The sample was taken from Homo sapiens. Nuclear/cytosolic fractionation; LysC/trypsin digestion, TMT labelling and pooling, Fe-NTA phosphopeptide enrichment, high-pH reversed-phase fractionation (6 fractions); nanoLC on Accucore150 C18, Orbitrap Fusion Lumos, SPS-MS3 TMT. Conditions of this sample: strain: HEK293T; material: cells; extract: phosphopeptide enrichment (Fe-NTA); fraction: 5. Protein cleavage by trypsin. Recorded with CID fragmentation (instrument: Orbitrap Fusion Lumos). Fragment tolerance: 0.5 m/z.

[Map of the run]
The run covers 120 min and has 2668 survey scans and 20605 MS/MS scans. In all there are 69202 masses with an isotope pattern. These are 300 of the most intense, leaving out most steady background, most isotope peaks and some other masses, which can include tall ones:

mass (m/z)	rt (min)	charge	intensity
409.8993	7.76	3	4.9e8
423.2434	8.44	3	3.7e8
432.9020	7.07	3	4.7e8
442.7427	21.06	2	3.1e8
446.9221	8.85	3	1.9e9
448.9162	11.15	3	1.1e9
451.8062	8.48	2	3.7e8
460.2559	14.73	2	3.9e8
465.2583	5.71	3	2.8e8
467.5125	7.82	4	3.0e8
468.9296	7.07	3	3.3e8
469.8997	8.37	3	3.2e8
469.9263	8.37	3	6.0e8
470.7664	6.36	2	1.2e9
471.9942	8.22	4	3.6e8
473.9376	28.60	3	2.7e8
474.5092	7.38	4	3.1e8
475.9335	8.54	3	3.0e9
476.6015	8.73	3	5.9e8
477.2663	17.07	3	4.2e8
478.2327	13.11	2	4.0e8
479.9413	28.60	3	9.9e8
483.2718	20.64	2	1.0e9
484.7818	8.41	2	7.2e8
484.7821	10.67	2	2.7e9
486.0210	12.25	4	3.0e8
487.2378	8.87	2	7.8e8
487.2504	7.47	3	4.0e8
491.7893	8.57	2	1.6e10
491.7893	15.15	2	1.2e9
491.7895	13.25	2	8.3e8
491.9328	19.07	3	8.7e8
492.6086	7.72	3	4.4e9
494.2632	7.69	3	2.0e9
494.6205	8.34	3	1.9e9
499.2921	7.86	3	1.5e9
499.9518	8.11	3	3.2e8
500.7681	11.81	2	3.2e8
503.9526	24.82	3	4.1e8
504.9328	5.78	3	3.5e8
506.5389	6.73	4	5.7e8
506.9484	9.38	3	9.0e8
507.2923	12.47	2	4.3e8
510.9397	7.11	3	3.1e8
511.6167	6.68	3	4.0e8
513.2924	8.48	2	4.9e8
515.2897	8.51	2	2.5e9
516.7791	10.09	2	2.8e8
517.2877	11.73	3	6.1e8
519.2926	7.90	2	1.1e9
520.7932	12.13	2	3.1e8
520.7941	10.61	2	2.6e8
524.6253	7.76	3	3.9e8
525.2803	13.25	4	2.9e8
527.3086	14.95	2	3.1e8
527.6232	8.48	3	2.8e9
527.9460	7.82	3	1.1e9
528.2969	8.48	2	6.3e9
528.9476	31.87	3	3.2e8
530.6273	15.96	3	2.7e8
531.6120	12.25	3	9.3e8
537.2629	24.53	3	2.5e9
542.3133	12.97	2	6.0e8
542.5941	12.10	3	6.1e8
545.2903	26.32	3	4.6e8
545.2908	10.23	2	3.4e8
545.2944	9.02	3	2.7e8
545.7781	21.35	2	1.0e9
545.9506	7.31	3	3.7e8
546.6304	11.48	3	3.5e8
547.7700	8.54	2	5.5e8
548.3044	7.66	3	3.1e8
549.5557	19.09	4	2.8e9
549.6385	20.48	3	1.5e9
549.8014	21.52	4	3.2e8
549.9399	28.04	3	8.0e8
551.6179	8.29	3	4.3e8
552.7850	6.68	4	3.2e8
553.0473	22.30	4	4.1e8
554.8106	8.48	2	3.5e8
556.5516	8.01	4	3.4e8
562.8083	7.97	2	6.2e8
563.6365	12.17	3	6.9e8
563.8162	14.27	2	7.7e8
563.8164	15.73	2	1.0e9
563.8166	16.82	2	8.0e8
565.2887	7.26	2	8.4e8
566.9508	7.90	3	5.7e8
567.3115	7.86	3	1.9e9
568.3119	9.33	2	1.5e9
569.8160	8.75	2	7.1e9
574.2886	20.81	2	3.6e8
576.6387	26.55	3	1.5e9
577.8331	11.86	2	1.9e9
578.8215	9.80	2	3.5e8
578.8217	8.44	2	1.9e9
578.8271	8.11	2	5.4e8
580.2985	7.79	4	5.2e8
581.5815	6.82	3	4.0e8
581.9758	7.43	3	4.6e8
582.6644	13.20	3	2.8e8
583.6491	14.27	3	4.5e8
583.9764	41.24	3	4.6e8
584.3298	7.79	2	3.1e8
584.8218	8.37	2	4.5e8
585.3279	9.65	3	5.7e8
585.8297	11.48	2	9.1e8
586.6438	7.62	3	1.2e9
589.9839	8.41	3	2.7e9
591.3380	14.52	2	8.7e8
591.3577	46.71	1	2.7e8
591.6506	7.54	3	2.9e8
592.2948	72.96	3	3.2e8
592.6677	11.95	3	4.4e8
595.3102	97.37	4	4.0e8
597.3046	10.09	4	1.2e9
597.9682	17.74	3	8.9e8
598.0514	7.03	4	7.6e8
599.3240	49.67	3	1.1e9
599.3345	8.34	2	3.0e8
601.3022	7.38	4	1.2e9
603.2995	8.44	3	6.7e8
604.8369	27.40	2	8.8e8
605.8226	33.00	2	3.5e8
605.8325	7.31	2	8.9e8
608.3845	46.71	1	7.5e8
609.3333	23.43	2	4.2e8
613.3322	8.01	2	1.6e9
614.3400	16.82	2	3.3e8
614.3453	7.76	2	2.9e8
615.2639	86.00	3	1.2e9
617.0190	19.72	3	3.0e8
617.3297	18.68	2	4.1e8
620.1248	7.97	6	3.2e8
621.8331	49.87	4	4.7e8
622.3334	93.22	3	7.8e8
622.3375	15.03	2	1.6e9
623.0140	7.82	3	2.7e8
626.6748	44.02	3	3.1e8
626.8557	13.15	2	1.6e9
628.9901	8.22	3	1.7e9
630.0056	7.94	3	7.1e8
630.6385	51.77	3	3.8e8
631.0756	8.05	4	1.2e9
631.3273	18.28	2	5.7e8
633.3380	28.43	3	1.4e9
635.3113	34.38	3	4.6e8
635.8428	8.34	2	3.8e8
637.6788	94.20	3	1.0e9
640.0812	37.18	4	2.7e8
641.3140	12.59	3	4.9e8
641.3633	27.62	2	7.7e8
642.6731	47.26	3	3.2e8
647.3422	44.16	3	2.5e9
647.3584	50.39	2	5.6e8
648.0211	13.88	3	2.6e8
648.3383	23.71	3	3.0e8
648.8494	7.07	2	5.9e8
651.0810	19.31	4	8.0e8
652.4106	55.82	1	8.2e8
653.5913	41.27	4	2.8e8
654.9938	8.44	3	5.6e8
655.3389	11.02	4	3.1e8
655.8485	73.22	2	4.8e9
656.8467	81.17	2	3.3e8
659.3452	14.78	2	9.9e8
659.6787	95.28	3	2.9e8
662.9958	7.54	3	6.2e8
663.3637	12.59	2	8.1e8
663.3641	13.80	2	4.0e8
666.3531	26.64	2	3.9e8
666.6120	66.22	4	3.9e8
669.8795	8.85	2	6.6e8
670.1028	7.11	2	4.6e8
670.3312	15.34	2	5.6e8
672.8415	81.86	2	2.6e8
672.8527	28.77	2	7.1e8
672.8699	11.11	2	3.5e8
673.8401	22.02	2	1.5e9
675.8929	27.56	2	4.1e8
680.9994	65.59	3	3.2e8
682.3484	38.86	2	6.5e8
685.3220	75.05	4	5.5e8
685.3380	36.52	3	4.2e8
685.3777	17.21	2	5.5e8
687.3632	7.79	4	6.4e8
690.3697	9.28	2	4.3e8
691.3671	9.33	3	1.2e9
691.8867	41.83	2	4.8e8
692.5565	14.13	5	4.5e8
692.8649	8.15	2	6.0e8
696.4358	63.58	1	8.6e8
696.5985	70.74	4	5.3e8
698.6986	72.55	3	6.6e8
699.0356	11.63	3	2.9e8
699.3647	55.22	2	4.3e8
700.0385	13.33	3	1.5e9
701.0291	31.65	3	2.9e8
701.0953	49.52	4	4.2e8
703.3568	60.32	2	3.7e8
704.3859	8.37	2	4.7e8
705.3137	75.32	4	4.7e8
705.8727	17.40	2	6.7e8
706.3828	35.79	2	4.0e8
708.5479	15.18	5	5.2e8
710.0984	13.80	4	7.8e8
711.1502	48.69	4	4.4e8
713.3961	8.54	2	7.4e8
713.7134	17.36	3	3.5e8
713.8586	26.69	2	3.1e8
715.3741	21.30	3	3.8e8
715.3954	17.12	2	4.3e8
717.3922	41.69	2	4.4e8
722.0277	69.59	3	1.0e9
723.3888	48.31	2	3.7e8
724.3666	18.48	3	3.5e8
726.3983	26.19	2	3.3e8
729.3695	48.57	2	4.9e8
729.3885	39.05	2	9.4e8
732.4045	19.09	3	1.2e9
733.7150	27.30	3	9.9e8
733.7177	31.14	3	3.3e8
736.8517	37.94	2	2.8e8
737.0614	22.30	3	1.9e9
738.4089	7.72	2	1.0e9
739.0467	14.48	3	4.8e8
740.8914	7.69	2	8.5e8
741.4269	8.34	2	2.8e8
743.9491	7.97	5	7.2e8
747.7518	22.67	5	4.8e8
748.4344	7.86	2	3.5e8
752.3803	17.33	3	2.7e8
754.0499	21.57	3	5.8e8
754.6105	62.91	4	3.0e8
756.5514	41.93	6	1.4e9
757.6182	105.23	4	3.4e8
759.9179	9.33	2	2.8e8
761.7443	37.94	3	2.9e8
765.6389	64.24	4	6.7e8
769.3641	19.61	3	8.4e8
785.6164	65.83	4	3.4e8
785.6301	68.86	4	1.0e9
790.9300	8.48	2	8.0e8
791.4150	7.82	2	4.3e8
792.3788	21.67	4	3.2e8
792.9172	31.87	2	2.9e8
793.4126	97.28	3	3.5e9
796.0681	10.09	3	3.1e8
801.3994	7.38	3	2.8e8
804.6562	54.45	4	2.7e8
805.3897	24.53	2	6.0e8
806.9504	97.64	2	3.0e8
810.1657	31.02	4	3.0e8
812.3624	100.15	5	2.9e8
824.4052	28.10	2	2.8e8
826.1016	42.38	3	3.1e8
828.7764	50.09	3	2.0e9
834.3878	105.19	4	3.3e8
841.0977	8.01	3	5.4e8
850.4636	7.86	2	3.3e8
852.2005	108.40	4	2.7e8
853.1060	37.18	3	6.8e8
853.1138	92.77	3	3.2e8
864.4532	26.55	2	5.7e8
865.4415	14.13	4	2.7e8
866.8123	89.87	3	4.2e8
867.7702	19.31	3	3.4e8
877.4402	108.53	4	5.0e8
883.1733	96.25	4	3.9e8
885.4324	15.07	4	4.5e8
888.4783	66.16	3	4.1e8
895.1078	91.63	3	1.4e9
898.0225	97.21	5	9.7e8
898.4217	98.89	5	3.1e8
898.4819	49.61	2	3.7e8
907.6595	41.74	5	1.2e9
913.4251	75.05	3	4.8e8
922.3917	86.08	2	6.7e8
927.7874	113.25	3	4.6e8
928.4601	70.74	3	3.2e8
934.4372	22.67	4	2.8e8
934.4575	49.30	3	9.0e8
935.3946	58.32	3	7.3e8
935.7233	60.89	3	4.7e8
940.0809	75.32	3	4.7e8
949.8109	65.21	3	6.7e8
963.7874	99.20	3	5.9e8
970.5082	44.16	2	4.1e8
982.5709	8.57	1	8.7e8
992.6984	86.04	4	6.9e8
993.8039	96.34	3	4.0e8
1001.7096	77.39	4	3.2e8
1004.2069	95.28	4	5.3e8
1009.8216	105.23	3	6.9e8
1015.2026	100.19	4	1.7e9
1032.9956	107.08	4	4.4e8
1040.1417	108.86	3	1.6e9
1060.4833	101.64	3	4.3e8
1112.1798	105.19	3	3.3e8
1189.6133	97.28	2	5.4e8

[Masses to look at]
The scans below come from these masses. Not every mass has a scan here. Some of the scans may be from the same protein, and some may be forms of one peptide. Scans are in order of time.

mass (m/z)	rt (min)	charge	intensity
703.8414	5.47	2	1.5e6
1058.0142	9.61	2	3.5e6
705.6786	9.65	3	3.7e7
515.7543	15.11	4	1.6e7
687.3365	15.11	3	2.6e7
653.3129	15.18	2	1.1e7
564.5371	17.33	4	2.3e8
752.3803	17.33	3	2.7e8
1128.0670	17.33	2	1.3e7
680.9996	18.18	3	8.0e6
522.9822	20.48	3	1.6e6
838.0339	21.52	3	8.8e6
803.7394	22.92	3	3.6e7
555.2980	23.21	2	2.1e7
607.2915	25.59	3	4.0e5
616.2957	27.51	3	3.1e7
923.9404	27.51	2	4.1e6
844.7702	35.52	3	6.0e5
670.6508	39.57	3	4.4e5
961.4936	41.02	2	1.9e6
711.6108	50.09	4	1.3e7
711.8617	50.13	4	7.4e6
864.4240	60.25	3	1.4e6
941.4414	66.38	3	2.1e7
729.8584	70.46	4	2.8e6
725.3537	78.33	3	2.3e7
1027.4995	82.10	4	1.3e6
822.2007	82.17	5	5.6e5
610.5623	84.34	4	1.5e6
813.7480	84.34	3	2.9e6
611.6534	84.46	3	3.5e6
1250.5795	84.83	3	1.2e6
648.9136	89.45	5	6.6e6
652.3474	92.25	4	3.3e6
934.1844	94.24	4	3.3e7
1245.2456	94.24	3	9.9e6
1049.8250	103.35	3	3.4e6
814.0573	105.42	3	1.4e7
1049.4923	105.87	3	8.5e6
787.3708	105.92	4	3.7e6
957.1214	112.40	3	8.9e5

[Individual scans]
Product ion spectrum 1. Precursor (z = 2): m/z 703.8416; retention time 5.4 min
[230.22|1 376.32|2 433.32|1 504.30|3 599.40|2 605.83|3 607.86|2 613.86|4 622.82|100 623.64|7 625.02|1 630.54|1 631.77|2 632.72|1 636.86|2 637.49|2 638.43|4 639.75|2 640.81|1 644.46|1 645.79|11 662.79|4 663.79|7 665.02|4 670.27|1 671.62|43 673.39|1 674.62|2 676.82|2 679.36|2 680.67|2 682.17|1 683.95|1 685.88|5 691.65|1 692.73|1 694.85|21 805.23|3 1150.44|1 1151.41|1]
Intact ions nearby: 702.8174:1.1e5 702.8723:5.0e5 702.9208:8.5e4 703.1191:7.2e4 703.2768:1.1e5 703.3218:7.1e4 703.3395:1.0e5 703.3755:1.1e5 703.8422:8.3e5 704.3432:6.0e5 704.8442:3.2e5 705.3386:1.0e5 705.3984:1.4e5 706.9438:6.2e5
What each peak is:
ion	m/z
y(3)	504.30
y(5)-H3PO4	630.54
y(4)	671.62
b(5)	679.36
p-H2O++	694.85
b(7)-H3PO4	805.23
Candidate sequences:
  (tmt)-TGM(ox)GSGS(ph)AGK(tmt), 0.90
  (tmt)-TGM(ox)GS(ph)GSAGK(tmt), 0.05

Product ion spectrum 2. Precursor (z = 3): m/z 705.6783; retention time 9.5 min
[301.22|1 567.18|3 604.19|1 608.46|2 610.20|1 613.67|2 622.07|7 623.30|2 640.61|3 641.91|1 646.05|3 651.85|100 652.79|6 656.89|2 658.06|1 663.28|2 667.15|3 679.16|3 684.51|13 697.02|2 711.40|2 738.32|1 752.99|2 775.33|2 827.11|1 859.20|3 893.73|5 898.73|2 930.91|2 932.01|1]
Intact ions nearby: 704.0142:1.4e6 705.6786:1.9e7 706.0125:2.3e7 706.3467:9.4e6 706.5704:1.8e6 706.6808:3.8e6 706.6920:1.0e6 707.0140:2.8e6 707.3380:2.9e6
What each peak is:
ion	m/z
b(9)++	640.61
b(4)	775.33
b(13)++	859.20
b(14)-H3PO4++	893.73
Candidate sequences:
  (ac)-M(ox)EVK(tmt)PPPGRPQPDS(ph)GR, 0.90

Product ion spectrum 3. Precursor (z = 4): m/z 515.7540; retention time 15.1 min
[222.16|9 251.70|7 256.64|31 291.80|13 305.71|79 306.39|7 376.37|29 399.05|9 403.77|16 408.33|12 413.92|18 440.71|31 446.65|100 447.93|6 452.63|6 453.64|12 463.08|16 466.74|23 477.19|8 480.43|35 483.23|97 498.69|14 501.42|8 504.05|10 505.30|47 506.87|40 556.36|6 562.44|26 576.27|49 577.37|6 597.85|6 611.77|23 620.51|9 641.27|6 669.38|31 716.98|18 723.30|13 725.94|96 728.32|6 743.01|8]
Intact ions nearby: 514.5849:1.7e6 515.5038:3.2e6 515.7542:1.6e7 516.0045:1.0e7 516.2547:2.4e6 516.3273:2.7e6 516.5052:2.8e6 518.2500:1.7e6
What each peak is:
ion	m/z
b(2)++	222.16
b(3)-H3PO4++	256.64
y(1)	376.37
b(8)+++	408.33
b(9)+++	446.65
b(6)-H2O++	452.63
y(2)	505.30
y(3)	576.27
y(3) M+1	577.37
b(8)++	611.77
b(9)-H3PO4++	620.51
b(9)++	669.38
y(10)-H2O++	716.98
y(4)	723.30
y(10)++	725.94
b(10)++	743.01
Candidate sequences:
  (tmt)-GRS(ph)PSQYHDFAEK(tmt), 0.98

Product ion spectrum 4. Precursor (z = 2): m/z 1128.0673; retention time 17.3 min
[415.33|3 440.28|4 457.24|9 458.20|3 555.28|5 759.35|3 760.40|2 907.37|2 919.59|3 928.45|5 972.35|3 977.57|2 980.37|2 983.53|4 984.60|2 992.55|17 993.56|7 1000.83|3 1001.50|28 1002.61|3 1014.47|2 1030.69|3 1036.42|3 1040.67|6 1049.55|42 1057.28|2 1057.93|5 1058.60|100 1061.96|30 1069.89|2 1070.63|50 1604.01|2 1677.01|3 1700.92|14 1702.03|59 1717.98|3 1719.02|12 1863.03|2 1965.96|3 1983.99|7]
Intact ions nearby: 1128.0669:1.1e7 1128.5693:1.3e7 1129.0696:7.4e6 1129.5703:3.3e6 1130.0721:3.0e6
What each peak is:
ion	m/z
y(4)-H3PO4	457.24
y(4)-H3PO4 M+1	458.20
y(4)	555.28
b(4)	759.35
b(4) M+1	760.40
y(8)	992.55
y(8) M+1	993.56
b(13)	1700.92
y(16)-H3PO4	1983.99
Candidate sequences:
  (ac)-MEVK(tmt)PPPGRPQPDS(ph)GRR, 0.90

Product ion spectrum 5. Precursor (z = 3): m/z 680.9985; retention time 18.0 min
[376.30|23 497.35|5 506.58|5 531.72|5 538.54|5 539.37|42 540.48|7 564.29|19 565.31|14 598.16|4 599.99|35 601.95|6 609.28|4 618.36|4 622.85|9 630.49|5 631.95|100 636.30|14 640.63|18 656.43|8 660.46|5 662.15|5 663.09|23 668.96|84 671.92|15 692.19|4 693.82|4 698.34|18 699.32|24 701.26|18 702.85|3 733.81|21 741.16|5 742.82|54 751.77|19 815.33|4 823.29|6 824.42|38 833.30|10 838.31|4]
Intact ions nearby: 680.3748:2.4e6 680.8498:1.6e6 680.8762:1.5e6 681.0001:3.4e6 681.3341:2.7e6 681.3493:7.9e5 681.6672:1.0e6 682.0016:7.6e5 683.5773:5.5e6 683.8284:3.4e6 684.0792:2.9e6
What each peak is:
ion	m/z
y(1)	376.30
y(2)	539.37
b(10)-H3PO4++	601.95
y(3)	640.63
b(11)++	701.26
b(12)-H2O++	742.82
b(12)++	751.77
b(5)	823.29
b(13)-H2O++	824.42
Candidate sequences:
  (tmt)-QLS(ph)GQSTSSDTTYK(tmt), 0.25
  (tmt)-QLSGQS(ph)TSSDTTYK(tmt), 0.20
  (tmt)-QLSGQSTSS(ph)DTTYK(tmt), 0.20
  (tmt)-QLSGQSTS(ph)SDTTYK(tmt), 0.15

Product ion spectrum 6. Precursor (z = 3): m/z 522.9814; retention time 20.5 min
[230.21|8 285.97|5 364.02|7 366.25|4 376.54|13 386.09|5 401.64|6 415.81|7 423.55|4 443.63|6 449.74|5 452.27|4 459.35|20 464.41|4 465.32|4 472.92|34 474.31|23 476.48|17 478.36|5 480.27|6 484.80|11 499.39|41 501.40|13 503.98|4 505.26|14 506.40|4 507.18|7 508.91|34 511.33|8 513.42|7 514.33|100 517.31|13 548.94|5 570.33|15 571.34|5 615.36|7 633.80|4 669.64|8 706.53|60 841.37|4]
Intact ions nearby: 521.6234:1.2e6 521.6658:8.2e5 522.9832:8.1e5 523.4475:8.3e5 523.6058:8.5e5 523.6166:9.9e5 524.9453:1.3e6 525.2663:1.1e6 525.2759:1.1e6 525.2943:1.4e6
What each peak is:
ion	m/z
y(1)	376.54
b(8)++	499.39
y(7)-H2O++ or b(4)-NH3	511.33
p-H2O+++	517.31
y(8)++	548.94
y(3)	570.33
y(3) M+1	571.34
b(5)	615.36
y(10)++	633.80
b(7)	841.37
Candidate sequences:
  (tmt)-AGLGSPERPPK(tmt), 0.90

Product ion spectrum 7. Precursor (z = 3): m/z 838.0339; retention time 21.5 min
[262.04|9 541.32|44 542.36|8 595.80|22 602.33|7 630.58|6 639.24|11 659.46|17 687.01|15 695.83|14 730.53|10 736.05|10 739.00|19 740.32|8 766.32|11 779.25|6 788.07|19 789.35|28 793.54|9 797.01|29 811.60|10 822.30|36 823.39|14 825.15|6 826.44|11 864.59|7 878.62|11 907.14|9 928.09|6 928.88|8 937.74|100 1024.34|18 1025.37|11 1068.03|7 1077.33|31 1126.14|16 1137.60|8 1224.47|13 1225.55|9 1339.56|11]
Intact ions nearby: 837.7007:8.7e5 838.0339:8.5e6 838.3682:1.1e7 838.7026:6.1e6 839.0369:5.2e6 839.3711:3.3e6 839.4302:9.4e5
What each peak is:
ion	m/z
y(2)	262.04
b(4)-H3PO4	541.32
b(4)-H3PO4 M+1	542.36
b(11)-H3PO4++	595.80
y(5)	602.33
b(4)	639.24
y(6)	659.46
b(13)-H3PO4++	695.83
y(13)++	739.00
b(7)-H3PO4	766.32
b(14)-H2O++	779.25
y(14)++	789.35
b(15)-H3PO4++	797.01
y(7)	822.30
y(7) M+1	823.39
y(15)++	825.15
b(16)-H3PO4++	878.62
b(17)-H3PO4++	907.14
y(18)++	937.74
y(9)	1024.34
y(9) M+1	1025.37
b(20)-H3PO4++	1077.33
b(20)++	1126.14
y(10)	1137.60
y(11)	1224.47
y(11) M+1	1225.55
y(12)	1339.56
Candidate sequences:
  (tmt)-GNAS(ph)PGAATHDSLSDYGPQDSR, 0.98

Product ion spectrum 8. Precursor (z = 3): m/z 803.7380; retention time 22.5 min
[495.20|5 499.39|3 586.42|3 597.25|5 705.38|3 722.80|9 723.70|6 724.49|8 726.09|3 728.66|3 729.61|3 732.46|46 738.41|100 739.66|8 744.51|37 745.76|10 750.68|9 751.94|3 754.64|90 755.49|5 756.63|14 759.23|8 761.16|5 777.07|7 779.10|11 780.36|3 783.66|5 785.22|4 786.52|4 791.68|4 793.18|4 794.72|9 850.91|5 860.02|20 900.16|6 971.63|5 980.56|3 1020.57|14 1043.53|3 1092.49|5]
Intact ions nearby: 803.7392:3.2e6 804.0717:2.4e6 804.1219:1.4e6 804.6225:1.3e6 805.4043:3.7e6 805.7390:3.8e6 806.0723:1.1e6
What each peak is:
ion	m/z
y(5)-H3PO4	495.20
b(8)++	499.39
b(17)+++	745.76
b(13)-H3PO4++	860.02
b(8)-NH3	980.56
b(16)-H3PO4++	1020.57
Candidate sequences:
  (tmt)-AGLGSPERPPK(tmt)TS(ph)PGS(ph)PR, 0.50

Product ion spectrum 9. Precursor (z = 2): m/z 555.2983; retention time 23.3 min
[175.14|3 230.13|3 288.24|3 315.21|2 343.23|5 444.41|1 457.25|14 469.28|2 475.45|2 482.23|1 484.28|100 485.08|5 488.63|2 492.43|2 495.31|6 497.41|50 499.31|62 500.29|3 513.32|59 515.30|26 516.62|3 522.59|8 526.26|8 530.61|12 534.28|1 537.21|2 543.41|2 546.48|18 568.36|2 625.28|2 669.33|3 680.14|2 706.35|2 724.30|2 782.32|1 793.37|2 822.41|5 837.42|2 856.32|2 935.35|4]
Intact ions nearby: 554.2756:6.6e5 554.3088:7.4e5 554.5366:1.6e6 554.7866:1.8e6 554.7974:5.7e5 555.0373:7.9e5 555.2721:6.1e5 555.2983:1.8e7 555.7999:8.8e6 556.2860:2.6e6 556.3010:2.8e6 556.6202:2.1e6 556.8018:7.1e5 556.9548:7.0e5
What each peak is:
ion	m/z
y(1)	175.14
y(2)	288.24
b(1)	343.23
y(4)	499.31
y(4) M+1	500.29
b(3)-H3PO4	513.32
p-H2O++	546.48
y(5)-H3PO4	568.36
y(6)-H3PO4	669.33
b(5)	822.41
b(6)-H3PO4	837.42
b(6)	935.35
Candidate sequences:
  (tmt)-ITS(ph)PNIR, 0.99

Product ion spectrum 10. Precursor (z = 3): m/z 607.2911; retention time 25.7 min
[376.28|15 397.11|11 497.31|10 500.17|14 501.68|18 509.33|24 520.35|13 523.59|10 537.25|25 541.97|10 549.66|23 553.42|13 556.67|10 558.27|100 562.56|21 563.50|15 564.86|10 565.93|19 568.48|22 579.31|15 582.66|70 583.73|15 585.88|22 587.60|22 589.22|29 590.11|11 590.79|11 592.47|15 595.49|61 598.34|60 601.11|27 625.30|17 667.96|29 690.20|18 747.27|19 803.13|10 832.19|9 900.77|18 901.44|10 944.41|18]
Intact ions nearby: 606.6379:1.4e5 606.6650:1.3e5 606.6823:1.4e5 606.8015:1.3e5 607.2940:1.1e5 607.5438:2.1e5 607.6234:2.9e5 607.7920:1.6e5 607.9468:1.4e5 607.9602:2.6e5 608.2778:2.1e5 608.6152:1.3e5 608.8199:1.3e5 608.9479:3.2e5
What each peak is:
ion	m/z
b(8)++	501.68
b(9)++	537.25
b(10)++	565.93
y(13)-H3PO4++	582.66
b(4)-H2O	598.34
y(6)	690.20
y(7)	747.27
Candidate sequences:
  (tmt)-LSEGPAAM(ox)AGPGS(ph)PPR, 0.90

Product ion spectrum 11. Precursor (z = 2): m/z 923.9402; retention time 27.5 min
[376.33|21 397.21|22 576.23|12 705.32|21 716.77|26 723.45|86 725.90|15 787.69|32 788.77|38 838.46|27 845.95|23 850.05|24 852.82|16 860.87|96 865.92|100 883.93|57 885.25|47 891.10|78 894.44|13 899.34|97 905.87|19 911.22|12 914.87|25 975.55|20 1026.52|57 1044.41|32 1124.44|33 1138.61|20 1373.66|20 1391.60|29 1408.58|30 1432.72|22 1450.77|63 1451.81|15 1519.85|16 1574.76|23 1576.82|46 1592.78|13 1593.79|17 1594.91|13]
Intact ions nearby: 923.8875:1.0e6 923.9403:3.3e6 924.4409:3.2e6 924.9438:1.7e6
Relative to scan 3, this peptide measures about 213.12 Da lighter. The peaks in common include scan 3's y(1), y(3), y(4) and y(10)++.
What each peak is:
ion	m/z
y(1)	376.33
b(1)	397.21
y(3)	576.23
y(4)	723.45
y(10)++	725.90
y(5)	838.46
p-H2O++	914.87
y(6)	975.55
b(7)-H3PO4	1026.52
b(7)	1124.44
y(7)	1138.61
b(10)-H3PO4	1373.66
y(10)-H2O	1432.72
y(10)	1450.77
y(10) M+1	1451.81
Candidate sequences:
  (tmt)-S(ph)PSQYHDFAEK(tmt), 0.99

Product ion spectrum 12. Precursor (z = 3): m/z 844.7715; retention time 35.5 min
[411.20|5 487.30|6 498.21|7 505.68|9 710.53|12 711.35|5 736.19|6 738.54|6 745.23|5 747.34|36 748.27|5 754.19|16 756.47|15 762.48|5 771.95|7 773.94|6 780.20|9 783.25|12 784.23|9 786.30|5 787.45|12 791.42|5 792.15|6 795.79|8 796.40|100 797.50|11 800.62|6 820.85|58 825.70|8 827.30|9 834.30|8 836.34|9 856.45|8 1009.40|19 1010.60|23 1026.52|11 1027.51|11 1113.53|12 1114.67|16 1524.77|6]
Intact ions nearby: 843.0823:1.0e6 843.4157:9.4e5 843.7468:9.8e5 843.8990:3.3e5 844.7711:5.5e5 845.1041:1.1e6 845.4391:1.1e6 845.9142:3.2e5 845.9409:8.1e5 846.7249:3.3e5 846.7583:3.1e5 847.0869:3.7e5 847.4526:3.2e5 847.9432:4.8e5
What each peak is:
ion	m/z
y(4)	487.30
y(10)++	505.68
y(14)++	710.53
y(15)++	754.19
b(13)++	762.48
y(8)	783.25
y(10)	1009.40
b(8)	1026.52
b(9)	1113.53
Candidate sequences:
  (tmt)-LQQGAGLESPQGQPEPGAASPQR, 0.90

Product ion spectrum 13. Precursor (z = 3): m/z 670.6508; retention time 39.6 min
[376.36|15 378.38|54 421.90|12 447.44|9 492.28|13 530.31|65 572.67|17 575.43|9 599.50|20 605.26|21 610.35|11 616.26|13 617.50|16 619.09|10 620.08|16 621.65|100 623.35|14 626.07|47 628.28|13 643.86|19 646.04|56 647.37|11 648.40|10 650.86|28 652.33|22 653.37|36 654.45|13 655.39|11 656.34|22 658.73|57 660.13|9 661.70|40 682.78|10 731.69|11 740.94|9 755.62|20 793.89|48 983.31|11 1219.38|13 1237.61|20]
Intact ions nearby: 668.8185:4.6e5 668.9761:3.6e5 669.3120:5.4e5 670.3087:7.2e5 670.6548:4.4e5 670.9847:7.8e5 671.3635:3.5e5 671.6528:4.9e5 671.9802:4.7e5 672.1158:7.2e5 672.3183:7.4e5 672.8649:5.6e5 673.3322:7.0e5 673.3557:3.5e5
What each peak is:
ion	m/z
y(1)	376.36
y(5)++	378.38
y(6)++	421.90
b(7)-H3PO4++	492.28
y(3)	530.31
b(3)	599.50
y(9)++	605.26
b(9)++ or b(10)-H3PO4++	628.28
y(4)	658.73
y(5)	755.62
b(9)-H2O	1237.61
Candidate sequences:
  (tmt)-AMS(ph)TTS(ph)ISSPQPGK(tmt), 0.25
  (tmt)-AMSTT(ph)S(ph)ISSPQPGK(tmt), 0.15
  (tmt)-AMST(ph)TS(ph)ISSPQPGK(tmt), 0.10
  (tmt)-AMS(ph)TTSISS(ph)PQPGK(tmt), 0.05

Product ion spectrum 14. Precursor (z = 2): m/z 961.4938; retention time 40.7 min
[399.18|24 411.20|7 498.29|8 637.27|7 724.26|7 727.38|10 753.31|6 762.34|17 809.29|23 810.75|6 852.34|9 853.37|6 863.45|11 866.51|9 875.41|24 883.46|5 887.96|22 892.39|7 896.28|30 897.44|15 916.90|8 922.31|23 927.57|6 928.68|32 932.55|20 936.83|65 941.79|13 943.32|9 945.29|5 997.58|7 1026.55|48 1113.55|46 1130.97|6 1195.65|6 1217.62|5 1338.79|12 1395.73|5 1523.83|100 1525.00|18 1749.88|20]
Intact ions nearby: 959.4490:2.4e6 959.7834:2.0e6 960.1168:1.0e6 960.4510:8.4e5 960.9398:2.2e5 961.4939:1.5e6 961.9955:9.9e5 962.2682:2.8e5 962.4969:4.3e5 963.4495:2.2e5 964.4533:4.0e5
Relative to scan 12, this peptide measures about 610.32 Da lighter. Recurring here: that scan's b(8) and b(9). Shifted by that mass: that scan's y(10) to 399.18 (y(4) here).
What each peak is:
ion	m/z
y(4)	399.18
b(5)	727.38
y(8)	809.29
y(9)	896.28
b(8)	1026.55
b(9)	1113.55
y(12)	1195.65
b(11)	1338.79
b(12)	1395.73
b(13)	1523.83
b(13) M+1	1525.00
b(15)	1749.88
Candidate sequences:
  (tmt)-LQQGAGLESPQGQPEPG, 0.99

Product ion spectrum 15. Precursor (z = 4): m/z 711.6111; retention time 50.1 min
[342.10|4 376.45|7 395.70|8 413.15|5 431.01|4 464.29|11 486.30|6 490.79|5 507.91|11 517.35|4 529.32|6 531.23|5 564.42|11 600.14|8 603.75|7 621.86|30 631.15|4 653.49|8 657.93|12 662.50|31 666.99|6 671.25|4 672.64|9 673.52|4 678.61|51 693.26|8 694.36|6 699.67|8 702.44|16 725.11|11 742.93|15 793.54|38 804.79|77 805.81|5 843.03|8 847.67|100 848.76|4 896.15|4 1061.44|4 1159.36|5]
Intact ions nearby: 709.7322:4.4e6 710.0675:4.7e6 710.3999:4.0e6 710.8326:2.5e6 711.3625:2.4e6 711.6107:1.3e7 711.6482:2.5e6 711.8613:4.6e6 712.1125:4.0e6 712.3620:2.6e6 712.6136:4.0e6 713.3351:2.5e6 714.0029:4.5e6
What each peak is:
ion	m/z
y(1)	376.45
y(3)++	395.70
y(4)++	464.29
y(5)++	507.91
y(6)++	564.42
y(7)++	621.86
b(10)-H3PO4++	631.15
b(10)-H2O++	671.25
y(8)++	678.61
y(9)++	742.93
y(10)++	793.54
y(11)++	843.03
b(8)-H3PO4	1061.44
b(8)	1159.36
Candidate sequences:
  (tmt)-SQSES(ph)SDEVTELDLSHGK(tmt)K(tmt), 0.30
  (tmt)-SQSESS(ph)DEVTELDLSHGK(tmt)K(tmt), 0.25
  (tmt)-SQS(ph)ESSDEVTELDLSHGK(tmt)K(tmt), 0.25
  (tmt)-S(ph)QSESSDEVTELDLSHGK(tmt)K(tmt), 0.15

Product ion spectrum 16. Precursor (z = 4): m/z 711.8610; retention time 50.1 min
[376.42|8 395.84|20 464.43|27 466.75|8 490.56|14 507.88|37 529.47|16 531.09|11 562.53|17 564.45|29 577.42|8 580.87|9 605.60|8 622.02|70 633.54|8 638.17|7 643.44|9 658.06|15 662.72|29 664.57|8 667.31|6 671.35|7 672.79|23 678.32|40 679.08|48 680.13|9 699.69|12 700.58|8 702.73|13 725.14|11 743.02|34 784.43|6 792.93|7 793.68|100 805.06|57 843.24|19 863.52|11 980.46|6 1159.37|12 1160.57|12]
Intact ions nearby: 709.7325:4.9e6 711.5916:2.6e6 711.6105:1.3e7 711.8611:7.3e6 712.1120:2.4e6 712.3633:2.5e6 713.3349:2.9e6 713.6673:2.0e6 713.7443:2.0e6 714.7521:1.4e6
What each peak is:
ion	m/z
y(1)	376.42
y(3)++	395.84
y(4)++	464.43
b(7)-H3PO4++	466.75
y(5)++	507.88
y(10)+++	529.47
y(11)+++	562.53
y(6)++	564.45
b(9)-H3PO4++	580.87
y(12)+++	605.60
y(7)++	622.02
b(4)-H2O	643.44
b(10)-H2O++	671.35
y(8)++	678.32
y(14)+++	699.69
y(9)++	743.02
y(10)-H2O++	784.43
y(10)++	793.68
y(11)++ or y(18)+++	843.24
b(8)	1159.37
Candidate sequences:
  (tmt)-SQSESS(ph)DEVTELDLSHGK(tmt)K(tmt) via the M+1 peak, 0.35
  (tmt)-SQS(ph)ESSDEVTELDLSHGK(tmt)K(tmt) via the M+1 peak, 0.30
  (tmt)-SQSES(ph)SDEVTELDLSHGK(tmt)K(tmt) via the M+1 peak, 0.30
  (tmt)-S(ph)QSESSDEVTELDLSHGK(tmt)K(tmt) via the M+1 peak, 0.05

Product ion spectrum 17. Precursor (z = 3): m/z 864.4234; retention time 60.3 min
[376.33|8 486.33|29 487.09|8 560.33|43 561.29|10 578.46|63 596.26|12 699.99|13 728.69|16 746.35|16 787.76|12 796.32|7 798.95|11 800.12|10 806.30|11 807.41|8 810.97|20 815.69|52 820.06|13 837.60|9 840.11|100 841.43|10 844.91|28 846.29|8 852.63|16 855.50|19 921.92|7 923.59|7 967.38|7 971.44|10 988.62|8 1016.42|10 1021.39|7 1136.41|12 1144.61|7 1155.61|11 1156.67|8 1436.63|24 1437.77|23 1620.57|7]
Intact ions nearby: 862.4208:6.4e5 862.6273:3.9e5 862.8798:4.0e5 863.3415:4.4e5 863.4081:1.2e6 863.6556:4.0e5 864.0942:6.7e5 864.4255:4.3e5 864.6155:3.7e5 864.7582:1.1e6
What each peak is:
ion	m/z
y(1)	376.33
y(8)++	486.33
y(3)	560.33
y(3) M+1	561.29
y(10)++	578.46
y(13)++	699.99
y(14)++	728.69
y(5)	746.35
b(14)++	810.97
b(17)++	923.59
b(19)-H3PO4++	967.38
y(8)	971.44
b(19)++ or b(20)-H3PO4++	1016.42
b(8)	1136.41
y(10)	1155.61
y(10) M+1	1156.67
b(12)	1436.63
b(12) M+1	1437.77
b(14)	1620.57
Candidate sequences:
  (tmt)-ANLAC(cam)S(ph)PLGGGEPSPGAGEPSK(tmt), 0.90

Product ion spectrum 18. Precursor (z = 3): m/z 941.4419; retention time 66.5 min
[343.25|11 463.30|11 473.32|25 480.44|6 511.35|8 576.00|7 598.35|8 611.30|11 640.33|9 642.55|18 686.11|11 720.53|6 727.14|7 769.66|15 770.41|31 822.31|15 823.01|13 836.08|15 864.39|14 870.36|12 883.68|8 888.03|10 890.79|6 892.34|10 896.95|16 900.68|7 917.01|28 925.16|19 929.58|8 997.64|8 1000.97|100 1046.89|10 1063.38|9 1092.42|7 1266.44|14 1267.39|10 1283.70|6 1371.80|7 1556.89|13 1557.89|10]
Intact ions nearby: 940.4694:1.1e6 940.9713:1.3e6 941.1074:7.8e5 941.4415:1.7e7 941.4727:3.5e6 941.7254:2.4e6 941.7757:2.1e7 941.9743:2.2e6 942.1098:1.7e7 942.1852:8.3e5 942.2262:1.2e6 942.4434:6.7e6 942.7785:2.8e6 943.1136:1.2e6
What each peak is:
ion	m/z
b(1)	343.25
y(6)++	463.30
y(2)	473.32
b(3)	511.35
b(4)	598.35
y(3)	640.33
b(11)++	642.55
b(12)++	686.11
b(13)-H2O++	720.53
y(11)++	727.14
y(12)++	770.41
b(15)++	822.31
b(17)-H3PO4++	900.68
y(7)	1092.42
y(9)	1266.44
y(9) M+1	1267.39
b(11)	1283.70
b(14)	1556.89
b(14) M+1	1557.89
Candidate sequences:
  (tmt)-LPASPSGSEDLSSVSSS(ph)PTSS(ph)PK(tmt), 0.80
  (tmt)-LPASPSGSEDLSSVSS(ph)SPTSS(ph)PK(tmt), 0.05

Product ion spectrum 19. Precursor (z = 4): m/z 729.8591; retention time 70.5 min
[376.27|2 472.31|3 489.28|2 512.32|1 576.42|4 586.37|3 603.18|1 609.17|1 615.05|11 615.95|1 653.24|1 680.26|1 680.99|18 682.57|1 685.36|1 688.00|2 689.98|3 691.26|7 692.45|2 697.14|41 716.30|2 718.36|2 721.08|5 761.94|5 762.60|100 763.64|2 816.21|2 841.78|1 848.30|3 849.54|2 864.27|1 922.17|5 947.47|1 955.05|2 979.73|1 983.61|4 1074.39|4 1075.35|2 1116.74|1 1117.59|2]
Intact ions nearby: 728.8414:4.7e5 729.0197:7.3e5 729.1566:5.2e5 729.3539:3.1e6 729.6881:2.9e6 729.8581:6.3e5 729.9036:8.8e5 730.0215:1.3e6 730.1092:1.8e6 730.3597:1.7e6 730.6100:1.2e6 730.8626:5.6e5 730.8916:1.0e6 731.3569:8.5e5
What each peak is:
ion	m/z
y(1)	376.27
y(2)	489.28
y(3)	586.37
y(15)+++	615.05
y(15)++	922.17
b(16)++	983.61
b(7)	1074.39
Candidate sequences:
  (tmt)-EIPFNEDPNPNTHSSGPST(ph)PLK(tmt), 0.60
  (tmt)-EIPFNEDPNPNTHSSGPS(ph)TPLK(tmt), 0.20

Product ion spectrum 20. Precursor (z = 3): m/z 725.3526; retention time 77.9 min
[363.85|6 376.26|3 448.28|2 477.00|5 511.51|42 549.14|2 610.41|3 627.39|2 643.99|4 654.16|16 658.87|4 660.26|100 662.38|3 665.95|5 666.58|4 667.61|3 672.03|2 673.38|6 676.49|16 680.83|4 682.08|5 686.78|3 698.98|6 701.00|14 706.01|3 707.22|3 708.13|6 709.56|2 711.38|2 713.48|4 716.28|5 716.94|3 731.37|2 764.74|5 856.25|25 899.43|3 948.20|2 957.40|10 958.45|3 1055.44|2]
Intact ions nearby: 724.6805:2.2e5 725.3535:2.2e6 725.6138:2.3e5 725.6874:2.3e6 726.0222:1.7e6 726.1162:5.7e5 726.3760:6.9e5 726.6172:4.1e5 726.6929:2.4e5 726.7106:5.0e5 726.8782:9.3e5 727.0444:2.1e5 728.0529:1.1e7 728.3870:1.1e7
What each peak is:
ion	m/z
b(5)++	363.85
y(4)	448.28
b(8)-H3PO4++	511.51
y(11)-H3PO4++	627.39
y(6)	662.38
b(10)++	673.38
y(11)++	676.49
b(11)-H3PO4++	708.13
y(7)-H3PO4	731.37
b(12)-H3PO4++	764.74
b(15)++ or y(9)-H3PO4	957.40
y(9)	1055.44
Candidate sequences:
  (tmt)-LGGLRPES(ph)PES(ph)LTSVSR, 0.80
  (tmt)-LGGLRPES(ph)PESLTSVS(ph)R, 0.10
  (tmt)-LGGLRPES(ph)PESLT(ph)SVSR, 0.05

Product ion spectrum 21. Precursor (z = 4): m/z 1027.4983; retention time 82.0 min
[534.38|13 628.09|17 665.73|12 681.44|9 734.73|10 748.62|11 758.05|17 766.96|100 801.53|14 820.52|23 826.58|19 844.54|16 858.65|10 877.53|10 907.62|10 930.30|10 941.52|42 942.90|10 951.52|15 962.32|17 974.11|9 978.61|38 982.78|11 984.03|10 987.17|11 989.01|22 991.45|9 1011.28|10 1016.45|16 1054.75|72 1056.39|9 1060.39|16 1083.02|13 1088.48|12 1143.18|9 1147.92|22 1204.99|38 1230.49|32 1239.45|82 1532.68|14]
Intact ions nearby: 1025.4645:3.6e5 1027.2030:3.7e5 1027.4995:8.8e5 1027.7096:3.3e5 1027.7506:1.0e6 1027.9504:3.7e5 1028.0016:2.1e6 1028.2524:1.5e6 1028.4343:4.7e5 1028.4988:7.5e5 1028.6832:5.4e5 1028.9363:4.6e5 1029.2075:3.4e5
What each peak is:
ion	m/z
y(3)	534.38
y(4)	681.44
b(9)++	748.62
y(11)++	766.96
y(12)-H3PO4++	801.53
y(5)-H2O or b(18)-H3PO4+++	826.58
y(5)	844.54
b(11)++	877.53
y(13)++	907.62
b(12)++	941.52
y(15)-H3PO4++	951.52
b(21)+++	962.32
y(15)-H2O++	991.45
b(14)++	1054.75
y(7)	1060.39
b(15)++	1083.02
b(25)+++	1143.18
b(16)++	1147.92
b(17)++	1204.99
b(18)-H3PO4++	1239.45
y(11)	1532.68
Candidate sequences:
  (tmt)-K(tmt)DIDHETVVEEQIIGENS(ph)PPDYSEYM(ox)TGK(tmt), 0.98

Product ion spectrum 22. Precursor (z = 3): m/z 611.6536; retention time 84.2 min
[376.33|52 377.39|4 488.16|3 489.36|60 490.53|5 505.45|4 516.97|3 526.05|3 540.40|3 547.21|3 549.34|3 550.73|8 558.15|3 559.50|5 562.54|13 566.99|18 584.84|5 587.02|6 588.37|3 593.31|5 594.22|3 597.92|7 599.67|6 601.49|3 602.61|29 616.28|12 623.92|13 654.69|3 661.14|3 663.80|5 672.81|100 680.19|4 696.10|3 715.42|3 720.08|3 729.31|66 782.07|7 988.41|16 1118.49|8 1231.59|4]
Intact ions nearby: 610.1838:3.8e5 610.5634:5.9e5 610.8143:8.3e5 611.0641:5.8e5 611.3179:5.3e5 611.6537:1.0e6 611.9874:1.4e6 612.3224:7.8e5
What each peak is:
ion	m/z
y(1)	376.33
y(1) M+1	377.39
y(2)	489.36
y(2) M+1	490.53
y(7)++	516.97
b(8)-H2O++	550.73
y(3)	602.61
b(9)++ or b(4)-H3PO4	616.28
b(10)-H3PO4++	623.92
b(10)++ or y(10)++	672.81
b(11)++	729.31
b(8)	1118.49
b(9)	1231.59
Candidate sequences:
  (tmt)-EMS(ph)GSTSELLIK(tmt), 0.45
  (tmt)-EMSGS(ph)TSELLIK(tmt), 0.35
  (tmt)-EMSGST(ph)SELLIK(tmt), 0.10
  (tmt)-EMSGSTS(ph)ELLIK(tmt), 0.05

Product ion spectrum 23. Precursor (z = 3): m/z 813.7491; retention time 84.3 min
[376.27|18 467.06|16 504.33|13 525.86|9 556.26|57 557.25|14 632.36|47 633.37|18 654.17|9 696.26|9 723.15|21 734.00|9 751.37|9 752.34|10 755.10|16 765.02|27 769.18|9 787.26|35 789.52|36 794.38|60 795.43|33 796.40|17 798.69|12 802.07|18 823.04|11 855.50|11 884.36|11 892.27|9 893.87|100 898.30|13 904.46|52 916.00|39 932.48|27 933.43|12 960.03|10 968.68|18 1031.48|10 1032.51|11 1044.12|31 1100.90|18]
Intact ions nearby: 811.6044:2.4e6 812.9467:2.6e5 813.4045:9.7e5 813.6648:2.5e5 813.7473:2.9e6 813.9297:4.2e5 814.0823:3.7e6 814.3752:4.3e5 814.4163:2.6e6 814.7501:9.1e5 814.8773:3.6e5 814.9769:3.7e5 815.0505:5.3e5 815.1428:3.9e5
What each peak is:
ion	m/z
y(1)	376.27
y(3)	504.33
b(8)++	525.86
b(4)-H3PO4	556.26
b(4)-H3PO4 M+1	557.25
y(5)	632.36
y(5) M+1	633.37
b(4)	654.17
b(5)	751.37
y(13)++	752.34
y(6)	795.43
y(6) M+1	796.40
b(14)++	823.04
b(15)-H3PO4++	855.50
y(16)++	893.87
b(15)++	904.46
y(7)	932.48
y(7) M+1	933.43
b(17)++	968.68
y(8)	1031.48
b(19)++ or b(8)-H2O	1032.51
Candidate sequences:
  (tmt)-GGET(ph)PEGLATSVVHYGAGAK(tmt), 0.90
  (tmt)-GGETPEGLATS(ph)VVHYGAGAK(tmt), 0.05

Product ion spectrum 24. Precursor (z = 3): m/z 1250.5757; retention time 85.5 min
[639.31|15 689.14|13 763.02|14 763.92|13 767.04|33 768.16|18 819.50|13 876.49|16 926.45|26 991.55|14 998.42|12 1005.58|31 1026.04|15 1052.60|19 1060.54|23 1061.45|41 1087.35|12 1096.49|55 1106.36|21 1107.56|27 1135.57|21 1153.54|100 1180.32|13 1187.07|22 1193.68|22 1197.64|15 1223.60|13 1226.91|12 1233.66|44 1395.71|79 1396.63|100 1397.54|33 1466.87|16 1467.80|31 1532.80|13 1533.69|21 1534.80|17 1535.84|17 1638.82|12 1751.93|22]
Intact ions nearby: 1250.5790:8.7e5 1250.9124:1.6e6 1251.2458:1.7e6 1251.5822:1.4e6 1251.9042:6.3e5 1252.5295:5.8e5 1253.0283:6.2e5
Relative to scan 21, this peptide measures about 357.26 Da lighter. Recurring here: that scan's y(7), y(11) and y(11)++. Moved by the same mass, divided by the ion's charge: scan 21's b(12)++ to 763.02 (b(11)++ here), b(17)++ to 1026.04 (b(16)++ here).
What each peak is:
ion	m/z
b(11)++	763.02
y(11)++	767.04
b(12)++	819.50
y(15)-H2O++	991.55
b(16)++	1026.04
y(7)	1060.54
b(19)-H2O++	1197.64
y(8)	1223.60
b(10)	1396.63
b(10) M+1	1397.54
y(11)	1532.80
b(27)-H3PO4++	1638.82
Candidate sequences:
  (tmt)-DIDHETVVEEQIIGENS(ph)PPDYSEYM(ox)TGK(tmt), 0.90

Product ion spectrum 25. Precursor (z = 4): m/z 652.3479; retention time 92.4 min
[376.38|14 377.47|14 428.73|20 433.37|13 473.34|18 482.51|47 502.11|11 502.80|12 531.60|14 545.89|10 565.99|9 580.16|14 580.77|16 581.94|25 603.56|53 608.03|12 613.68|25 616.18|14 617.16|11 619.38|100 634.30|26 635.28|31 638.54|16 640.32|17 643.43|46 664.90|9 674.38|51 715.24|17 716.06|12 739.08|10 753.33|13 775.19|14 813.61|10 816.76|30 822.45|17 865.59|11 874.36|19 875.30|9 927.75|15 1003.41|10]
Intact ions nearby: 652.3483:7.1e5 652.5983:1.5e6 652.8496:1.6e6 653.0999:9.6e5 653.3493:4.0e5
What each peak is: no ion series assigned
Candidate sequences: no confident match

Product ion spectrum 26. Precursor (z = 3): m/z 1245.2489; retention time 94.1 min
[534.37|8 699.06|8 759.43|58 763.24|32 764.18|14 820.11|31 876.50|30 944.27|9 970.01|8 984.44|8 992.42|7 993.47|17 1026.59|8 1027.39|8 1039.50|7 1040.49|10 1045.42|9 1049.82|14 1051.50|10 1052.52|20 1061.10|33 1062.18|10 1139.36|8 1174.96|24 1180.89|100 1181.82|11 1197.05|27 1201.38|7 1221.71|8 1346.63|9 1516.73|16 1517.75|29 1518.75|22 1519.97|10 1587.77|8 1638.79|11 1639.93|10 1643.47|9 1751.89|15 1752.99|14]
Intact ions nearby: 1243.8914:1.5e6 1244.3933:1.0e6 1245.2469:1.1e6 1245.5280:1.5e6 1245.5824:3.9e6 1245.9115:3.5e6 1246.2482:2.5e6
What each peak is:
ion	m/z
y(3)	534.37
b(10)++	699.06
b(11)++	763.24
y(15)++	992.42
y(7)-NH3	1027.39
b(7)	1039.50
y(11)	1516.73
y(26)++	1638.79
Candidate sequences:
  (tmt)-DIDHETVVEEQIIGENS(ph)PPDYSEYMTGK(tmt), 0.80
  (tmt)-DIDHETVVEEQIIGENSPPDYS(ph)EYMTGK(tmt), 0.05

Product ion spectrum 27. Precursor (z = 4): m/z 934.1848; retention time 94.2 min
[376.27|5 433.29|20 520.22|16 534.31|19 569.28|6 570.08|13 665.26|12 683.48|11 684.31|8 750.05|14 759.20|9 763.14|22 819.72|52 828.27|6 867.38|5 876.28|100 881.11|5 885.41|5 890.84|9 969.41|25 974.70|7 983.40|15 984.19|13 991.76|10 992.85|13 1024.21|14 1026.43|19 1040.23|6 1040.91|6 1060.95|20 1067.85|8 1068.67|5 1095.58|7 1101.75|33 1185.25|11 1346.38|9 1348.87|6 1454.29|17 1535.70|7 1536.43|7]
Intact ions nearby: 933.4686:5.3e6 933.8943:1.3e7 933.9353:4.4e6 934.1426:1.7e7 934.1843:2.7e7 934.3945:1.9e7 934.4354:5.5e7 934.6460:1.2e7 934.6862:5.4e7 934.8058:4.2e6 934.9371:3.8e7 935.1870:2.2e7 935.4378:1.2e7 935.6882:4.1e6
Against scan 24, this peptide measures about 16.00 Da lighter. Shared peaks include scan 24's b(11)++ and b(12)++. Shifted by that mass, divided by the ion's charge: that scan's y(11)++ to 759.20.
What each peak is:
ion	m/z
y(1)	376.27
y(2)	433.29
b(7)++	520.22
y(3)	534.31
b(8)++	570.08
y(4)	665.26
y(11)++	759.20
b(11)++	763.14
b(12)++	819.72
y(5)	828.27
b(13)++	876.28
b(15)++	969.41
y(15)-H2O++	983.40
y(15)++	992.85
y(7)-H2O or b(16)++	1026.43
b(17)-H3PO4++	1060.95
y(19)-H3PO4++	1185.25
y(22)-H3PO4++	1348.87
Candidate sequences:
  (tmt)-DIDHETVVEEQIIGENS(ph)PPDYSEYMTGK(tmt), 0.60
  (tmt)-DIDHETVVEEQIIGENSPPDY(ph)SEYMTGK(tmt), 0.20
  (tmt)-DIDHETVVEEQIIGENSPPDYS(ph)EYMTGK(tmt), 0.15

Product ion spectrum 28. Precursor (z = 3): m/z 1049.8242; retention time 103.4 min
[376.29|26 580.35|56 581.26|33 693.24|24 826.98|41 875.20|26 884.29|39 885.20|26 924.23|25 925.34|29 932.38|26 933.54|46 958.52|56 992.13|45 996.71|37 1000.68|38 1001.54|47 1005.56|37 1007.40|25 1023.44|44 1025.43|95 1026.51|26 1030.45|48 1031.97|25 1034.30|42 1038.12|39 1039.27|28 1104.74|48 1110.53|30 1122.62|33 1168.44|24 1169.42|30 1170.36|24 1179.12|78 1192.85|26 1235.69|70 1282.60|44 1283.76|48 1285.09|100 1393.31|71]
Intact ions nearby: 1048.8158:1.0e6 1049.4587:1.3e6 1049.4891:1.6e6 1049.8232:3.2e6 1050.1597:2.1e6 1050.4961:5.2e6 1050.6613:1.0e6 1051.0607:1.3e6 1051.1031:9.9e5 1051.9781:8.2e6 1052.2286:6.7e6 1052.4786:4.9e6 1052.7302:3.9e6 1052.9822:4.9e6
What each peak is:
ion	m/z
y(1)	376.29
y(3)	580.35
y(4)	693.24
b(13)++	826.98
y(14)++	884.29
y(17)-H3PO4++	1005.56
y(7)	1030.45
b(8) or y(19)++	1168.44
b(9) or y(21)++	1282.60
Candidate sequences:
  (tmt)-SHELDIDENPASDFDDSGS(ph)LLGFK(tmt) via the M+1 peak, 0.70
  (tmt)-SHELDIDENPASDFDDS(ph)GSLLGFK(tmt) via the M+1 peak, 0.15

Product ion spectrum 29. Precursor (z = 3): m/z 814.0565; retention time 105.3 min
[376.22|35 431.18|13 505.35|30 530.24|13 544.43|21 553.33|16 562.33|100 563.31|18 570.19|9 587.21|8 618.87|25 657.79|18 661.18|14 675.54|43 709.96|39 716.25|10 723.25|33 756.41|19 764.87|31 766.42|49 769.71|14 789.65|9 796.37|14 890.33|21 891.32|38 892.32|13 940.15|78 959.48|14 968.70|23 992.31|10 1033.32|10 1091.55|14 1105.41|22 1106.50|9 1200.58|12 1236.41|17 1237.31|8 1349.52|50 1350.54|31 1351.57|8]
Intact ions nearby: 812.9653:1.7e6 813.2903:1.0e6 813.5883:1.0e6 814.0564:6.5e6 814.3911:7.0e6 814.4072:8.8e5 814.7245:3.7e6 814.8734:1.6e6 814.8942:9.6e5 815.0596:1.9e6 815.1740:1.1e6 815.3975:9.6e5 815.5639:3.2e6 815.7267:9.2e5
What each peak is:
ion	m/z
y(1)	376.22
y(2)	505.35
b(7)++	553.33
y(3)	562.33
y(3) M+1	563.31
b(8)-H3PO4++	570.19
b(8)++	618.87
b(9)++	675.54
b(10)-H2O++	709.96
b(11)-H2O++	766.42
b(13)++	890.33
y(6)	891.32
y(6) M+1	892.32
b(14)++	940.15
b(15)-H2O++	959.48
b(15)++	968.70
b(6)	992.31
b(16)++	1033.32
y(8)	1091.55
b(7)	1105.41
b(7) M+1	1106.50
b(8)	1236.41
b(8) M+1	1237.31
b(9)	1349.52
b(9) M+1	1350.54
Candidate sequences:
  (tmt)-STS(ph)EDYLMISLDDVGEK(tmt), 0.35
  (tmt)-S(ph)TSEDYLMISLDDVGEK(tmt), 0.25
  (tmt)-ST(ph)SEDYLMISLDDVGEK(tmt), 0.20
  (tmt)-STSEDY(ph)LMISLDDVGEK(tmt), 0.15

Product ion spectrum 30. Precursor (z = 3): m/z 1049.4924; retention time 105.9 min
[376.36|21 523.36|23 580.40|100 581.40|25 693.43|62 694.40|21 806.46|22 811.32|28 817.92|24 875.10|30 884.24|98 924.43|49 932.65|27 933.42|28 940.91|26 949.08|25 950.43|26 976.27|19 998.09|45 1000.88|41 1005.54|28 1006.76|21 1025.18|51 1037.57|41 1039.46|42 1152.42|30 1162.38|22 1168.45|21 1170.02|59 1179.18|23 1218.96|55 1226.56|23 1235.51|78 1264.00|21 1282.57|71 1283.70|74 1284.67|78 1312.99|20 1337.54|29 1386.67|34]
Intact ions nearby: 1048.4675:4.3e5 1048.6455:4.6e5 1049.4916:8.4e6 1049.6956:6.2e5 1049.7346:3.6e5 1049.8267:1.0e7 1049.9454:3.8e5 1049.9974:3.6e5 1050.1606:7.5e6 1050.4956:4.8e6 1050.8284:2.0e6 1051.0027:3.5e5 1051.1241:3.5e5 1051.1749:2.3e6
What each peak is:
ion	m/z
y(1)	376.36
y(2)	523.36
y(3)	580.40
y(3) M+1	581.40
y(4)	693.43
y(4) M+1	694.40
y(5)	806.46
b(5)	811.32
b(13)-H3PO4++	817.92
y(14)++	884.24
b(6)	924.43
y(15)++ or y(7)-H2O	932.65
b(15)-H3PO4++	949.08
y(7)	950.43
b(15)++	998.09
y(17)-H3PO4++	1005.54
y(8)	1037.57
b(7)	1039.46
y(9)	1152.42
b(19)-NH3++ or b(19)-H2O++	1162.38
b(8) or y(19)++	1168.45
b(21)-H3PO4++	1235.51
b(22)-H3PO4++	1264.00
b(9) or y(21)++	1282.57
b(22)++	1312.99
b(23)-H3PO4++	1337.54
Candidate sequences:
  (tmt)-SHELDIDENPAS(ph)DFDDSGSLLGFK(tmt), 0.99

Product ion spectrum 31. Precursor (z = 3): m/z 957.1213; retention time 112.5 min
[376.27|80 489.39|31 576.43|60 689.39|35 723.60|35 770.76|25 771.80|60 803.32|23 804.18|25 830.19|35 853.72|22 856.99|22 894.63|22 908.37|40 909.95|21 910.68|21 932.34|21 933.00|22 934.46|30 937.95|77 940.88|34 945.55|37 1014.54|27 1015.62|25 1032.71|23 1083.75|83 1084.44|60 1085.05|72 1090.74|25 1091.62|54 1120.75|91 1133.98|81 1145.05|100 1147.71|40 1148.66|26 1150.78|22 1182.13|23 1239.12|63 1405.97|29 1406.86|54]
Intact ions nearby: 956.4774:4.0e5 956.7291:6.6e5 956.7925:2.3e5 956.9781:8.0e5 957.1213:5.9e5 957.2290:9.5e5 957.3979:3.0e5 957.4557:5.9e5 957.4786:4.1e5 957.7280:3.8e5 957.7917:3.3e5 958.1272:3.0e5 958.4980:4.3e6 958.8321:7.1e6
What each peak is:
ion	m/z
y(1)	376.27
y(2)	489.39
y(3)	576.43
y(4)	689.39
b(14)-H3PO4++	723.60
b(15)-H2O++	853.72
b(16)-H2O++	910.68
b(8)-H3PO4	945.55
y(7)	1032.71
b(19)++	1090.74
b(20)++	1147.71
b(21)-H2O++	1182.13
Candidate sequences:
  (tmt)-SASSNS(ph)AEAGGDTVT(ph)LDDILSLK(tmt), 0.15
  (tmt)-SASS(ph)NSAEAGGDTVT(ph)LDDILSLK(tmt), 0.15
  (tmt)-SAS(ph)SNSAEAGGDTVT(ph)LDDILSLK(tmt), 0.10
  (tmt)-S(ph)ASSNSAEAGGDTVT(ph)LDDILSLK(tmt), 0.10

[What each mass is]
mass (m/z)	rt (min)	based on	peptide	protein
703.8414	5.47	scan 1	(tmt)-TGM(ox)GSGS(ph)AGK(tmt) (site uncertain)	C2CD5
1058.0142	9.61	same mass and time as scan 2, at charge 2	(ac)-M(ox)EVK(tmt)PPPGRPQPDS(ph)GR	HNRNPA3
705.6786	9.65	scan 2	(ac)-M(ox)EVK(tmt)PPPGRPQPDS(ph)GR	HNRNPA3
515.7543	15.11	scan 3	(tmt)-GRS(ph)PSQYHDFAEK(tmt)	TCF20
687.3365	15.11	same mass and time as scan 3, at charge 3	(tmt)-GRS(ph)PSQYHDFAEK(tmt)	TCF20
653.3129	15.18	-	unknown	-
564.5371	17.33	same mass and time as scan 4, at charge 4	(ac)-MEVK(tmt)PPPGRPQPDS(ph)GRR	HNRNPA3
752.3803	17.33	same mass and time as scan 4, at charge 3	(ac)-MEVK(tmt)PPPGRPQPDS(ph)GRR	HNRNPA3
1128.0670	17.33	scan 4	(ac)-MEVK(tmt)PPPGRPQPDS(ph)GRR	HNRNPA3
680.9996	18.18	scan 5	(tmt)-QLS(ph)GQSTSSDTTYK(tmt) (only a guess)	TCF20, if the peptide is right
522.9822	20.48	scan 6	(tmt)-AGLGSPERPPK(tmt)	CCDC86
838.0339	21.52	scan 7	(tmt)-GNAS(ph)PGAATHDSLSDYGPQDSR	TCF20
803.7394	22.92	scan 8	(tmt)-AGLGSPERPPK(tmt)TS(ph)PGS(ph)PR (uncertain)	CCDC86, if the peptide is right
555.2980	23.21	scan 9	(tmt)-ITS(ph)PNIR	TCF20
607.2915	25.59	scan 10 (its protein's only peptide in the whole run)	(tmt)-LSEGPAAM(ox)AGPGS(ph)PPR	RUSC2 (rests on one peptide)
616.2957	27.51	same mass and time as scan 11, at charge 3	(tmt)-S(ph)PSQYHDFAEK(tmt)	TCF20
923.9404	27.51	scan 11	(tmt)-S(ph)PSQYHDFAEK(tmt)	TCF20
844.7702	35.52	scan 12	(tmt)-LQQGAGLESPQGQPEPGAASPQR	CCDC86
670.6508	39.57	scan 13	(tmt)-AMS(ph)TTS(ph)ISSPQPGK(tmt) (only a guess)	DBNL, if the peptide is right
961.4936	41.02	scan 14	(tmt)-LQQGAGLESPQGQPEPG	CCDC86
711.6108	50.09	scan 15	(tmt)-SQSES(ph)SDEVTELDLSHGK(tmt)K(tmt) (site uncertain)	C2CD5
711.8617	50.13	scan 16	(tmt)-SQSESS(ph)DEVTELDLSHGK(tmt)K(tmt) via the M+1 peak (site uncertain)	C2CD5
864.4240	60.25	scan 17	(tmt)-ANLAC(cam)S(ph)PLGGGEPSPGAGEPSK(tmt)	PRR12
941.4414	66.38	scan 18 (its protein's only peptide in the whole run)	(tmt)-LPASPSGSEDLSSVSSS(ph)PTSS(ph)PK(tmt) (site uncertain)	KANSL3 (rests on one peptide)
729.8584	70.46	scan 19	(tmt)-EIPFNEDPNPNTHSSGPST(ph)PLK(tmt) (uncertain)	C2CD5, if the peptide is right
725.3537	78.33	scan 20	(tmt)-LGGLRPES(ph)PES(ph)LTSVSR (site uncertain)	CCDC86
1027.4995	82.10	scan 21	(tmt)-K(tmt)DIDHETVVEEQIIGENS(ph)PPDYSEYM(ox)TGK(tmt)	YY1
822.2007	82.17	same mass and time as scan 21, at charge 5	(tmt)-K(tmt)DIDHETVVEEQIIGENS(ph)PPDYSEYM(ox)TGK(tmt)	YY1
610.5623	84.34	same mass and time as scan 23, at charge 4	(tmt)-GGET(ph)PEGLATSVVHYGAGAK(tmt) (site uncertain)	PRR12
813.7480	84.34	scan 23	(tmt)-GGET(ph)PEGLATSVVHYGAGAK(tmt) (site uncertain)	PRR12
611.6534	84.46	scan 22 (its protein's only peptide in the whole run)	(tmt)-EMS(ph)GSTSELLIK(tmt) (site uncertain)	RAD18 (rests on one peptide)
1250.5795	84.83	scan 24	(tmt)-DIDHETVVEEQIIGENS(ph)PPDYSEYM(ox)TGK(tmt)	YY1
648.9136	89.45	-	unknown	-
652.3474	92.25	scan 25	unknown	-
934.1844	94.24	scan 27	(tmt)-DIDHETVVEEQIIGENS(ph)PPDYSEYMTGK(tmt) (site uncertain)	YY1
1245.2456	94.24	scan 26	(tmt)-DIDHETVVEEQIIGENS(ph)PPDYSEYMTGK(tmt) (site uncertain)	YY1
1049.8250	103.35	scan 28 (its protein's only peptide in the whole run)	(tmt)-SHELDIDENPASDFDDSGS(ph)LLGFK(tmt) via the M+1 peak (site uncertain)	TGS1 (rests on one peptide)
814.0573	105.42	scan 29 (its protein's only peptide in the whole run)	(tmt)-STS(ph)EDYLMISLDDVGEK(tmt) (site uncertain)	ZNF711 (rests on one peptide)
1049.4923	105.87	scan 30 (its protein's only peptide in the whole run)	(tmt)-SHELDIDENPAS(ph)DFDDSGSLLGFK(tmt)	TGS1 (rests on one peptide)
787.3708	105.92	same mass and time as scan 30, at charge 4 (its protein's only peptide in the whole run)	(tmt)-SHELDIDENPAS(ph)DFDDSGSLLGFK(tmt)	TGS1 (rests on one peptide)
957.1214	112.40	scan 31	(tmt)-SASSNS(ph)AEAGGDTVT(ph)LDDILSLK(tmt) (only a guess)	TCF20, if the peptide is right

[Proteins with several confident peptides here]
- Scans 1, 15 and 16: 2 peptides of C2 domain-containing protein 5 (C2CD5, Q86YS7). These scans cover residues 317-326 and 657-675 of its 1000 residues. Scan 19 may belong here too.
- Scans 2 and 4: 2 peptides of Heterogeneous nuclear ribonucleoprotein A3 (HNRNPA3, P51991). These scans cover residues 1-17 of its 378 residues.
- Scans 3, 7, 9 and 11: 4 peptides of Transcription factor 20 (TCF20, Q9UGU0). These scans cover residues 963-984, 1003-1015 and 1359-1365 of its 1960 residues. Scans 5 and 31 may belong here too.
- Scans 6, 12, 14 and 20: 4 peptides of Coiled-coil domain-containing protein 86 (CCDC86, Q9H6F5). These scans cover residues 11-27, 54-64 and 72-94 of its 360 residues. Scan 8 may belong here too.
- Scans 17 and 23: 2 peptides of Proline-rich protein 12 (PRR12, Q9ULL5). These scans cover residues 327-348 and 735-754 of its 2036 residues.
- Scans 21, 24, 26 and 27: 2 peptides of Transcriptional repressor protein YY1 (YY1, P25490). These scans cover residues 230-258 of its 414 residues.